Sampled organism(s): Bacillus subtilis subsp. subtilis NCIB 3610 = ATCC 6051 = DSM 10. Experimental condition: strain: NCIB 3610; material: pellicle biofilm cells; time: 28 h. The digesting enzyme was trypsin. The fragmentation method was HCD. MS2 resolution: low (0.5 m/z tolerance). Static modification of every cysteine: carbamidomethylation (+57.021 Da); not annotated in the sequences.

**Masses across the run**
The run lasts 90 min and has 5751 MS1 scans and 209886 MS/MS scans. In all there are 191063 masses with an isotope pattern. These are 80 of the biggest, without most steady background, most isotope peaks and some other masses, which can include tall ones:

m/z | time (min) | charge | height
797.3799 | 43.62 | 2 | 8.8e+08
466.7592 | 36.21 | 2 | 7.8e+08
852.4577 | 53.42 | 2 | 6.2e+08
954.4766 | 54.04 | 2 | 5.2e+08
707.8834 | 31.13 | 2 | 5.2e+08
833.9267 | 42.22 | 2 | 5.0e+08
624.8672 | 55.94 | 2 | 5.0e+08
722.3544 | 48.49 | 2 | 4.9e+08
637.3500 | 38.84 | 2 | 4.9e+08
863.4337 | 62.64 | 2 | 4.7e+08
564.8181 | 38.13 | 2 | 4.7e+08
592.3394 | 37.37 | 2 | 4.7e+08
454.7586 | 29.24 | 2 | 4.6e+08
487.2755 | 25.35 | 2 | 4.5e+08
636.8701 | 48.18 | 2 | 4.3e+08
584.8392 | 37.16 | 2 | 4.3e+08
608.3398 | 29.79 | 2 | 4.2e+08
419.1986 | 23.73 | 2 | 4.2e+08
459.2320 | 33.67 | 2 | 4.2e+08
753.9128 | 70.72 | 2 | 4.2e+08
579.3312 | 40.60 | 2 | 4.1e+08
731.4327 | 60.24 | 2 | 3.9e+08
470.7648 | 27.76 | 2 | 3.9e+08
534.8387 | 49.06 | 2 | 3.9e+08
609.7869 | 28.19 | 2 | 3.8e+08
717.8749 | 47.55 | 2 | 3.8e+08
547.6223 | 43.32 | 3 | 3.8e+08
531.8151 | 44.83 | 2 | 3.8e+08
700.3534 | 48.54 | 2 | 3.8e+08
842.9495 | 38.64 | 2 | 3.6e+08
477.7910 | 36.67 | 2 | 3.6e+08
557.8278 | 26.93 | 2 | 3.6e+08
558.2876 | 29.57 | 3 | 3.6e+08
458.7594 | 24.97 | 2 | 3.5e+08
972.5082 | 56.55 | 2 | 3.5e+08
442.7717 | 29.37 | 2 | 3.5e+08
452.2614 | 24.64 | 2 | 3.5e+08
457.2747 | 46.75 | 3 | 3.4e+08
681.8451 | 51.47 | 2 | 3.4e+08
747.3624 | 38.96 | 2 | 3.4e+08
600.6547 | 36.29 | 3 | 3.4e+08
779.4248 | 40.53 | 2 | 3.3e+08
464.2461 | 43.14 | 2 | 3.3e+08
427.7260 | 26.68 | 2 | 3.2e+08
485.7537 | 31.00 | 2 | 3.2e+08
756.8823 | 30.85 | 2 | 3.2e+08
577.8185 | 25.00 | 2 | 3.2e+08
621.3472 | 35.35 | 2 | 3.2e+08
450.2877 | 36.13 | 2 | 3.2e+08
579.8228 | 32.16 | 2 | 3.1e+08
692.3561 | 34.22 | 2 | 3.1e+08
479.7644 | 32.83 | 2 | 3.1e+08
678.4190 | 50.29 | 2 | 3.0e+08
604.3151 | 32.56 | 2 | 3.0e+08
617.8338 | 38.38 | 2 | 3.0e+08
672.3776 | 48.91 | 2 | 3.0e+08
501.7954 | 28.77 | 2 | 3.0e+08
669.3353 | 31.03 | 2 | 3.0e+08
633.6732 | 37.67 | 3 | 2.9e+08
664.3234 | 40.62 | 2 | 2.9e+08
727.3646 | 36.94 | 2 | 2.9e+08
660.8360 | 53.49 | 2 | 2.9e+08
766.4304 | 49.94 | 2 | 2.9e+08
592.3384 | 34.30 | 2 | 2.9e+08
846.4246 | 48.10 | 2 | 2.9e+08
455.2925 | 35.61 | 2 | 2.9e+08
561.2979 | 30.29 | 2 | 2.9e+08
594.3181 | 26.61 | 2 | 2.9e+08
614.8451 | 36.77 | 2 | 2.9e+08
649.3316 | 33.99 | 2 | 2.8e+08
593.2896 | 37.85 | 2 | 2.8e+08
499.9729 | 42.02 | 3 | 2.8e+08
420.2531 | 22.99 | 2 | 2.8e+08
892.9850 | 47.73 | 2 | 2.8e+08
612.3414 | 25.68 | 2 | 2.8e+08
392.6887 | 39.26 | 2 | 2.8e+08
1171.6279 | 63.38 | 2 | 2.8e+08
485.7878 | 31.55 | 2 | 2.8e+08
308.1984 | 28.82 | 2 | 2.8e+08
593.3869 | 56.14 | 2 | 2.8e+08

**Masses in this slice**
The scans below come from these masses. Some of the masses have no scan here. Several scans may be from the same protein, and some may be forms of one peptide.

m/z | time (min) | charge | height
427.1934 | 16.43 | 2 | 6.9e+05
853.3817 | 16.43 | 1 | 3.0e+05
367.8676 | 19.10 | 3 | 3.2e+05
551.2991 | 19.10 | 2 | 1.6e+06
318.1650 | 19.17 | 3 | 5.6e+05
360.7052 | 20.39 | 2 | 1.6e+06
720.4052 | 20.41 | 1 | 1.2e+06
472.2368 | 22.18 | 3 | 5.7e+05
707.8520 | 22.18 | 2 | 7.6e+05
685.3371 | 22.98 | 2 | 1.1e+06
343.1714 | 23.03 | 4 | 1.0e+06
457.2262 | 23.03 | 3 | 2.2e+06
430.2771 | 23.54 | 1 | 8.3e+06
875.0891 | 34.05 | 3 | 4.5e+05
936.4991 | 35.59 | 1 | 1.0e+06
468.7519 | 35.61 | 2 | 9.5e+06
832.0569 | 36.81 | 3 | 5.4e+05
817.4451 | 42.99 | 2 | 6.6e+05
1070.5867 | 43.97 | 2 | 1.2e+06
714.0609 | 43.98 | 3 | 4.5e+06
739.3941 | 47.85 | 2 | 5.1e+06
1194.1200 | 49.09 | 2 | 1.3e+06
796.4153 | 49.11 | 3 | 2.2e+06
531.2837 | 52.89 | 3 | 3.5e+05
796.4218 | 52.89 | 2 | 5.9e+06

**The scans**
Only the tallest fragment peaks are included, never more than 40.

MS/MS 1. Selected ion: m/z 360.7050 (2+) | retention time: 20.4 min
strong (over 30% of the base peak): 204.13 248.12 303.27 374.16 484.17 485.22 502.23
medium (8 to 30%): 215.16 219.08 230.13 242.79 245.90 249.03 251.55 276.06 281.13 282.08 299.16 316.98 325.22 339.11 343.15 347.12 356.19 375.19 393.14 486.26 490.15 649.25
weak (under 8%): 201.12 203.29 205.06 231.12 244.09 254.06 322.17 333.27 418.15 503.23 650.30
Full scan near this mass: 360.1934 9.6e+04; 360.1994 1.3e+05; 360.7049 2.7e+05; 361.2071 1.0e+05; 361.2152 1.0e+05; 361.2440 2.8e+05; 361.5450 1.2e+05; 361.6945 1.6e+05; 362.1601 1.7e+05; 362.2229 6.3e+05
Fragment assignments: 204.13 = y2+, 303.27 = y3+, 374.16 = y4+, 502.23 = y5+, 649.25 = y6+, 325.22 = y6++, 219.08 = b2+, 347.12 = b3+, 418.15 = b4+, 485.22 = y5-NH3+, 201.12 = b2-H2O+, 375.19 = y4+ isotope, 486.26 = y5-NH3+ isotope, 503.23 = y5+ isotope, 650.30 = y6+ isotope
Proposed sequence: AFQAVGK
Confidence: 85%

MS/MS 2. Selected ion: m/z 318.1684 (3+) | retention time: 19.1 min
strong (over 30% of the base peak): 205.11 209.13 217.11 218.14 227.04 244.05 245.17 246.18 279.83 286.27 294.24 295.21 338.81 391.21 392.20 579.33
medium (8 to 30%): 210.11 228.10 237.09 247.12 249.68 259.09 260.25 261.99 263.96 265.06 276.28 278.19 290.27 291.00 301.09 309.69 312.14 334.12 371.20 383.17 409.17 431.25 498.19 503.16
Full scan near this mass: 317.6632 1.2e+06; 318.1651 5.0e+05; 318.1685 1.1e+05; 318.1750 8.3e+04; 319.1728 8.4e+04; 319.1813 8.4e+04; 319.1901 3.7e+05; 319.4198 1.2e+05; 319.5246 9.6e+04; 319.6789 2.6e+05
Fragment assignments: 409.17 = y3+, 261.99 = y4++, 338.81 = y6++, 334.12 = b3+, 431.25 = b4+, 259.09 = b2-H2O+
Proposed sequence: YLGPISM[Oxidation]R
Confidence: 60%
Alternative assignments: EM[Oxidation]PPVHVK (10%)
More than one sequence is compatible with the scan.

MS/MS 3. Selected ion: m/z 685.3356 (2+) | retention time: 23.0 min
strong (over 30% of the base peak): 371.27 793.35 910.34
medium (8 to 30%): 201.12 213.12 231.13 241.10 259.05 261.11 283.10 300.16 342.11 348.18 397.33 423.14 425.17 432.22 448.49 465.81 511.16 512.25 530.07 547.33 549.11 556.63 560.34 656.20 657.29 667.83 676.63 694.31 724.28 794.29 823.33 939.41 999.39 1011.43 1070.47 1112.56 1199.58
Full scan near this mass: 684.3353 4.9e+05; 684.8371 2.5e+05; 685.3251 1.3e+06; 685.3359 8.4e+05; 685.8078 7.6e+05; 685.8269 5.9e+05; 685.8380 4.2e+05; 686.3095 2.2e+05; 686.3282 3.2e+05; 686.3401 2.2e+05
Fragment assignments: 371.27 = y3+, 300.16 = y5++, 656.20 = y6+, 793.35 = y7+, 397.33 = y7++, 465.81 = y8++, 999.39 = b8+, 283.10 = a2+, 549.11 = a4+, 676.63 = prec-H2O++, 657.29 = y6+ isotope, 794.29 = y7+ isotope
Proposed sequence: FYEHHGIDPVR
Confidence: 99%

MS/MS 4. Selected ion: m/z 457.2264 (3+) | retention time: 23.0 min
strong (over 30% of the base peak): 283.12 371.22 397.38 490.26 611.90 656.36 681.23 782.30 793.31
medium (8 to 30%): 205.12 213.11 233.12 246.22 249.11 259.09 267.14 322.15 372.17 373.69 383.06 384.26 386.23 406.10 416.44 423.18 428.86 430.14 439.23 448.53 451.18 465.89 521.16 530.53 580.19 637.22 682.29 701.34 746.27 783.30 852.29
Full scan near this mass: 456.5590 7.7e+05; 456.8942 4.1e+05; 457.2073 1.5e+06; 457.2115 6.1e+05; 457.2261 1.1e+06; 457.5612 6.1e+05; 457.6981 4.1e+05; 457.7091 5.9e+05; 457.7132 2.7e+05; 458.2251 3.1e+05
Same neutral mass as scan 3, in a different charge state and at about the same time. Recurring here: scan 3's y3+, y6+, y7+, y7++ and y8++.
Fragment assignments: 371.22 = y3+, 656.36 = y6+, 793.31 = y7+, 397.38 = y7++, 465.89 = y8++, 530.53 = y9++, 611.90 = y10++, 386.23 = b6++, 283.12 = a2+, 372.17 = y3+ isotope
Proposed sequence: FYEHHGIDPVR
Confidence: 99%

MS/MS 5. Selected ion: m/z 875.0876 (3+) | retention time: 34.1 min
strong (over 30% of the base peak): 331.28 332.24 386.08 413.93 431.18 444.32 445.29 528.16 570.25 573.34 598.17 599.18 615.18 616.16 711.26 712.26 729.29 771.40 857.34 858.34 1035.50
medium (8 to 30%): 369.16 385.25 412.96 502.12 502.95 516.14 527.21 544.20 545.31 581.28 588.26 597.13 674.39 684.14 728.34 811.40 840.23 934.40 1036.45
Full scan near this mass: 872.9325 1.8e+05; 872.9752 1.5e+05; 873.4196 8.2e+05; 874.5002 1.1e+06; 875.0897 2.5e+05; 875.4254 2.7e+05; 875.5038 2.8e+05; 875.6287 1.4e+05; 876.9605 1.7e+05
Fragment assignments: 385.25 = y3+, 570.25 = y5+, 771.40 = y7+, 934.40 = y8+, 1035.50 = y9+
Proposed sequence: KWSTYEQIDDSAYTYSNGKPIR via the M+1 peak
Confidence: 75%

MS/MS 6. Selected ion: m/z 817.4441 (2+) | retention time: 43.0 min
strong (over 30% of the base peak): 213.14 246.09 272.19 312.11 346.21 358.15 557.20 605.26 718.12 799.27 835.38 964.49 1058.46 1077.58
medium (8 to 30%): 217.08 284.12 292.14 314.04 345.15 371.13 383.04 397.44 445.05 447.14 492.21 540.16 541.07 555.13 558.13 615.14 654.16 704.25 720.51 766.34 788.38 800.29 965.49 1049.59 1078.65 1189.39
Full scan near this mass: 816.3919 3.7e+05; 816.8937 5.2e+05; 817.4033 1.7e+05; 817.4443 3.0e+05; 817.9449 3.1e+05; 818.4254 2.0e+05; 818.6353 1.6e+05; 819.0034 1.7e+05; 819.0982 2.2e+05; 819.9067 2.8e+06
Fragment assignments: 246.09 = y2+, 345.15 = y3+, 557.20 = y5+, 799.27 = y7+, 720.51 = b6+, 835.38 = b7+, 964.49 = b8+, 1077.58 = b9+, 540.16 = y5-NH3+, 492.21 = a4+, 558.13 = y5+ isotope, 965.49 = b8+ isotope, 1078.65 = b9+ isotope
Proposed sequence: RTYVSIDEIPDVVK
Confidence: 99%

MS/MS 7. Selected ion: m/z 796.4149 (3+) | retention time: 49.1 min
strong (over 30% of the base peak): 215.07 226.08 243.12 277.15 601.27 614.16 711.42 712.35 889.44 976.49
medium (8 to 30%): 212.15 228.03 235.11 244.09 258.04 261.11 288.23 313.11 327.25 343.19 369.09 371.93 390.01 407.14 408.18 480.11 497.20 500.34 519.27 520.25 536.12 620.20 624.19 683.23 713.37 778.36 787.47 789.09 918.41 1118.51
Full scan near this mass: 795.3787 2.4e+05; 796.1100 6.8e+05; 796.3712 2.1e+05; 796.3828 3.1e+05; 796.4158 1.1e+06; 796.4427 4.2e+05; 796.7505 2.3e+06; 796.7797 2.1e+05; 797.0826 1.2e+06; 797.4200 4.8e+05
Fragment assignments: 343.19 = y3+, 620.20 = y5+, 889.44 = y8+, 976.49 = y9+, 601.27 = y11++, 787.47 = y15++, 215.07 = b2+, 778.36 = y15-H2O++, 519.27 = b11-H2O++
Proposed sequence: LTVEQAATLAGMPQSPTAYNPVK
Confidence: 90%

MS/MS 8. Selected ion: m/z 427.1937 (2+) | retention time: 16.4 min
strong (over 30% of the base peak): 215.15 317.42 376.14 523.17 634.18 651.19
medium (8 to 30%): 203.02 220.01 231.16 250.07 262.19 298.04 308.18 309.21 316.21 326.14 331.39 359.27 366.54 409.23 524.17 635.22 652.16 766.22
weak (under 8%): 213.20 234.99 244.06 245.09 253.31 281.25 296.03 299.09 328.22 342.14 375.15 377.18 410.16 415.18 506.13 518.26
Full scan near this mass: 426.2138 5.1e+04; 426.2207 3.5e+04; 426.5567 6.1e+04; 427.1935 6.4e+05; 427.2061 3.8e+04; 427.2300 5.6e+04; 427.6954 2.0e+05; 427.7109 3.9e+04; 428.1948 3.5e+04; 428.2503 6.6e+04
Fragment assignments: 262.19 = y2+, 376.14 = y3+, 523.17 = y4+, 651.19 = y5+, 326.14 = y5++, 766.22 = y6+, 203.02 = b2+, 244.06 = y2-H2O+, 245.09 = y2-NH3+, 506.13 = y4-NH3+, 377.18 = y3+ isotope, 524.17 = y4+ isotope, 652.16 = y5+ isotope
Proposed sequence: SDQFNSR
Confidence: 99%

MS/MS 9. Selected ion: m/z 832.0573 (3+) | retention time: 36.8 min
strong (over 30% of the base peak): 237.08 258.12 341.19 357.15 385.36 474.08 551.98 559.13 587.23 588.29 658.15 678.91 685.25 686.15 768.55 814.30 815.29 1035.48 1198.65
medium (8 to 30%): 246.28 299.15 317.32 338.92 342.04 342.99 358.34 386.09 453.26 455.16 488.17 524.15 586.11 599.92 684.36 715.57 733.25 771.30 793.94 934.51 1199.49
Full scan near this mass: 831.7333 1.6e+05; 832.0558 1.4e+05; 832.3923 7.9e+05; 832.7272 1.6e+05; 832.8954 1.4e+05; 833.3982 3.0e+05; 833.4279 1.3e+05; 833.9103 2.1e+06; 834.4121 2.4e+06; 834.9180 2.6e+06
Fragment assignments: 385.36 = y3+, 684.36 = y6+, 342.99 = y6++, 771.30 = y7+, 386.09 = y7++, 934.51 = y8+, 1035.48 = y9+, 1198.65 = y10+, 599.92 = y10++, 678.91 = y12++, 453.26 = y12+++, 793.94 = y14++, 357.15 = b3-H2O+, 1199.49 = y10+ isotope
Proposed sequence: WSTYEQIDDSAYTYSNGKPIR
Confidence: 90%

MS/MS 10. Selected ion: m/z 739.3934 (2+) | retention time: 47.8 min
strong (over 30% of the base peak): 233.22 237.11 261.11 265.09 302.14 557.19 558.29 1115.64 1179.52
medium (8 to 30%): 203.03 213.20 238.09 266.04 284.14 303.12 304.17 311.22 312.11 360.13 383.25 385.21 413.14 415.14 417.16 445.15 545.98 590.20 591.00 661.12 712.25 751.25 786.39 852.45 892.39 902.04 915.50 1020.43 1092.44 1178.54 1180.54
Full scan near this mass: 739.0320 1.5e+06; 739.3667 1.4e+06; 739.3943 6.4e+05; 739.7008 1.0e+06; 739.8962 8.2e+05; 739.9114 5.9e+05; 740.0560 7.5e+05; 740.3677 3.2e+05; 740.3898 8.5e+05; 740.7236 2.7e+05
Fragment assignments: 557.19 = y5+, 265.09 = b2+, 1115.64 = b10-H2O+, 237.11 = a2+
Proposed sequence: TYVSIDEIPDVVK
Confidence: 90%

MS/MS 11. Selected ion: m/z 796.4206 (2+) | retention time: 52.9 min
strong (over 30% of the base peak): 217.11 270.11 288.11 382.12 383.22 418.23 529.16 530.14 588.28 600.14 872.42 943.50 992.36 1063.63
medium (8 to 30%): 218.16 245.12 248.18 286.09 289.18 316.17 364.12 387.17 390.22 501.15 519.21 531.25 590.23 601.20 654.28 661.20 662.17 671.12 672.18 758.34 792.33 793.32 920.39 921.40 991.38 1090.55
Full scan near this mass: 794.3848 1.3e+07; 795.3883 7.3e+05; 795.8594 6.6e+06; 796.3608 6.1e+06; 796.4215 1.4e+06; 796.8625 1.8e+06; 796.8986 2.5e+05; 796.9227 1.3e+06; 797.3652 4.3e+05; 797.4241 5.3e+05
Fragment assignments: 248.18 = y2+, 418.23 = y4+, 531.25 = y5+, 588.28 = y6+, 758.34 = y8+, 872.42 = y9+, 943.50 = y10+, 1090.55 = y11+, 217.11 = b2+, 288.11 = b3+, 387.17 = b4+, 270.11 = b3-H2O+
Proposed sequence: DTAVDFANGLGLGLTK
Confidence: 99%

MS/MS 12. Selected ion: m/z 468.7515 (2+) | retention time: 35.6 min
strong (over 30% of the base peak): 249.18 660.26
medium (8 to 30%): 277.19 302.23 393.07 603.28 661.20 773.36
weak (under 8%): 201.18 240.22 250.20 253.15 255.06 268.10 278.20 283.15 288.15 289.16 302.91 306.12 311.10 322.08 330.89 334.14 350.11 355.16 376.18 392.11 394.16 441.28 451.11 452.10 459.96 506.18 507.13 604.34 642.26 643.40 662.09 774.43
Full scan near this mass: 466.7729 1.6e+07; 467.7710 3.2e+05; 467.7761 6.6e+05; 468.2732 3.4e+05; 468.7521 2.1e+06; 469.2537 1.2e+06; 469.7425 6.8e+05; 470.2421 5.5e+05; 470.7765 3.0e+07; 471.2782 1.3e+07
Fragment assignments: 393.07 = y3+, 506.18 = y4+, 603.28 = y5+, 302.23 = y5++, 660.26 = y6+, 330.89 = y6++, 773.36 = y7+, 277.19 = b2+, 334.14 = b3+, 376.18 = y3-NH3+, 642.26 = y6-H2O+, 643.40 = y6-NH3+, 249.18 = a2+, 394.16 = y3+ isotope, 507.13 = y4+ isotope, 604.34 = y5+ isotope, 661.20 = y6+ isotope, 774.43 = y7+ isotope
Proposed sequence: YLGPISMR
Confidence: 99%

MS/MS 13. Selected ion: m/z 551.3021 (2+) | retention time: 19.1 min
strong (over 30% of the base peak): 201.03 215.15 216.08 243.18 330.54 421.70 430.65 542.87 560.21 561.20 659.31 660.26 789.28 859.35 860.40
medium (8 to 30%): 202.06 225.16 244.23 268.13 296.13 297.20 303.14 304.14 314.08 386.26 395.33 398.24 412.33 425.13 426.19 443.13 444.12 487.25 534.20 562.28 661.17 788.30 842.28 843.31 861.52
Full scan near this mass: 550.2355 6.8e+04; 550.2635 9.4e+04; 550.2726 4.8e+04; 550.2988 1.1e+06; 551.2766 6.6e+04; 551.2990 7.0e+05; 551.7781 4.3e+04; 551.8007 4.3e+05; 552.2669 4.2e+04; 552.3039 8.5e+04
Fragment assignments: 303.14 = y2+, 560.21 = y5+, 659.31 = y6+, 788.30 = y7+, 859.35 = y8+, 430.65 = y8++, 243.18 = b2+, 314.08 = b3+, 443.13 = b4+, 225.16 = b2-H2O+, 296.13 = b3-H2O+, 425.13 = b4-H2O+, 215.15 = a2+
Proposed sequence: EIAEVGAEKR
Confidence: 99%

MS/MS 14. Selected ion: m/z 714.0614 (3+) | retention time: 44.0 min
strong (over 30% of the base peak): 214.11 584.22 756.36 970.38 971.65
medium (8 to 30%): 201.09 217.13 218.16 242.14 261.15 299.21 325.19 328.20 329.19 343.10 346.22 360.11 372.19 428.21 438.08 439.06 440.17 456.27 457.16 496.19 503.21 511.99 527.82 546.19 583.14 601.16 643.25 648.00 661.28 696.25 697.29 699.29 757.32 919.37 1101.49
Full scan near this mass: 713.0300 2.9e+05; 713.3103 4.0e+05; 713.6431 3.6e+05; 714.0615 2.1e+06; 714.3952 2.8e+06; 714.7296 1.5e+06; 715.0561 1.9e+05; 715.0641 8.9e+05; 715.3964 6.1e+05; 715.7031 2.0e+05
Fragment assignments: 261.15 = y2+, 503.21 = y4+, 699.29 = y6+, 756.36 = y7+, 919.37 = y8+, 496.19 = y13+++, 648.00 = y18+++, 372.19 = y3-H2O+, 584.22 = y5-H2O+, 757.32 = y7+ isotope
Proposed sequence: AQPGSTIKPILDYGPVIENK
Confidence: 90%

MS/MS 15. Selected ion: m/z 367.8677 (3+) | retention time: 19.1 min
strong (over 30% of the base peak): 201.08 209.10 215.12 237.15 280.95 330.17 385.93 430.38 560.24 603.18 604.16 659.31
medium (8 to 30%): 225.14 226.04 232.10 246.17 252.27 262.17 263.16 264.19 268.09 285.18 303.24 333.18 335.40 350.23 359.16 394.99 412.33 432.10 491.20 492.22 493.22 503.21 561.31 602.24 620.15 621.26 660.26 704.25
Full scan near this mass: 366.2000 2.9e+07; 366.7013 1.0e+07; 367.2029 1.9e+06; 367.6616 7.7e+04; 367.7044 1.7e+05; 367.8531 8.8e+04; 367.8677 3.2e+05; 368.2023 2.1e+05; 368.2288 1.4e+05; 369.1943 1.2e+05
Same neutral mass as scan 13, in a different charge state and at about the same time. The peaks in common include that scan's y2+, y5+, y6+ and y8++.
Fragment assignments: 303.24 = y2+, 432.10 = y3+, 503.21 = y4+, 252.27 = y4++, 560.24 = y5+, 280.95 = y5++, 659.31 = y6+, 330.17 = y6++, 394.99 = y7++, 430.38 = y8++, 285.18 = y2-H2O+, 225.14 = b2-H2O+, 215.12 = a2+, 561.31 = y5+ isotope, 660.26 = y6+ isotope
Proposed sequence: EIAEVGAEKR
Confidence: 99%

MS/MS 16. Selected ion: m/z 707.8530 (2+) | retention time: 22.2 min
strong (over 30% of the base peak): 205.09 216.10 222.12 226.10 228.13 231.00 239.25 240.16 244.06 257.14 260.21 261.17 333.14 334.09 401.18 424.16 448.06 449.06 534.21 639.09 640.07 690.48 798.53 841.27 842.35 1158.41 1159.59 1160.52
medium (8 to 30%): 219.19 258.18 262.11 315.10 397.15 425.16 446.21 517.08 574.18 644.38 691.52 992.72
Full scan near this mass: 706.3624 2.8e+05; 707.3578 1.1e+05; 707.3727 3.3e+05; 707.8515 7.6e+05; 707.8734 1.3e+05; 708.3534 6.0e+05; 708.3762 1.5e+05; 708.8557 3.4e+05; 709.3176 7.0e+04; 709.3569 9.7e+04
Fragment assignments: 261.17 = y2+, 424.16 = y3+, 841.27 = y7+, 1158.41 = y10+, 257.14 = b2+, 574.18 = b5+, 534.21 = y4-H2O+
Proposed sequence: KQGFISDSQYNK
Confidence: 90%

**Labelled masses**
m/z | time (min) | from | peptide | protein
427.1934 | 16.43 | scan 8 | SDQFNSR | ponA
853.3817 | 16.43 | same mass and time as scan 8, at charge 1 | SDQFNSR | ponA
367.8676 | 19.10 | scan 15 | EIAEVGAEKR | ponA
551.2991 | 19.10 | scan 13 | EIAEVGAEKR | ponA
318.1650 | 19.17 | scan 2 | YLGPISM[Oxidation]R (uncertain) | ponA, if the peptide is right
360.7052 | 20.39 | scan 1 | AFQAVGK | ponA
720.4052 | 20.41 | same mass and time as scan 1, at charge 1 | AFQAVGK | ponA
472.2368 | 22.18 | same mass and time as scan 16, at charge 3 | KQGFISDSQYNK | ponA
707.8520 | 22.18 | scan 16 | KQGFISDSQYNK | ponA
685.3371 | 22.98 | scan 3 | FYEHHGIDPVR | ponA
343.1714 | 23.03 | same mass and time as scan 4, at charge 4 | FYEHHGIDPVR | ponA
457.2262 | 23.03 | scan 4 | FYEHHGIDPVR | ponA
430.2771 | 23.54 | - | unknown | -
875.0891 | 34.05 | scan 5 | KWSTYEQIDDSAYTYSNGKPIR via the M+1 peak (uncertain) | ponA, if the peptide is right
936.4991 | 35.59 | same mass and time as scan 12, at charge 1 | YLGPISMR | ponA
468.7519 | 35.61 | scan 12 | YLGPISMR | ponA
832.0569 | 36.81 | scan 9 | WSTYEQIDDSAYTYSNGKPIR | ponA
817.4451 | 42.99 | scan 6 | RTYVSIDEIPDVVK | ponA
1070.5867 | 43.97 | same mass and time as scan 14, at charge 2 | AQPGSTIKPILDYGPVIENK | ponA
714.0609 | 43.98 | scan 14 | AQPGSTIKPILDYGPVIENK | ponA
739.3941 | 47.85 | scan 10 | TYVSIDEIPDVVK | ponA
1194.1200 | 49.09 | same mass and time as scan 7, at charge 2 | LTVEQAATLAGMPQSPTAYNPVK | ponA
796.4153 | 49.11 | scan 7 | LTVEQAATLAGMPQSPTAYNPVK | ponA
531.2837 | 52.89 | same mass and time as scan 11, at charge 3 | DTAVDFANGLGLGLTK | ponA
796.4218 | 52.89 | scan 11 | DTAVDFANGLGLGLTK | ponA

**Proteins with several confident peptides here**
- Scans 1, 3, 4, 6, 7, 8, 9, 10, 11, 12, 13, 14, 15 and 16: 12 peptides of Penicillin-binding protein 1A/1B (ponA, P39793). These scans cover residues 2-8, 86-108, 119-129, 221-243, 261-272, 386-405, 407-427, 433-440 and 454-476 of its 914 residues. Scans 2 and 5 may belong here too.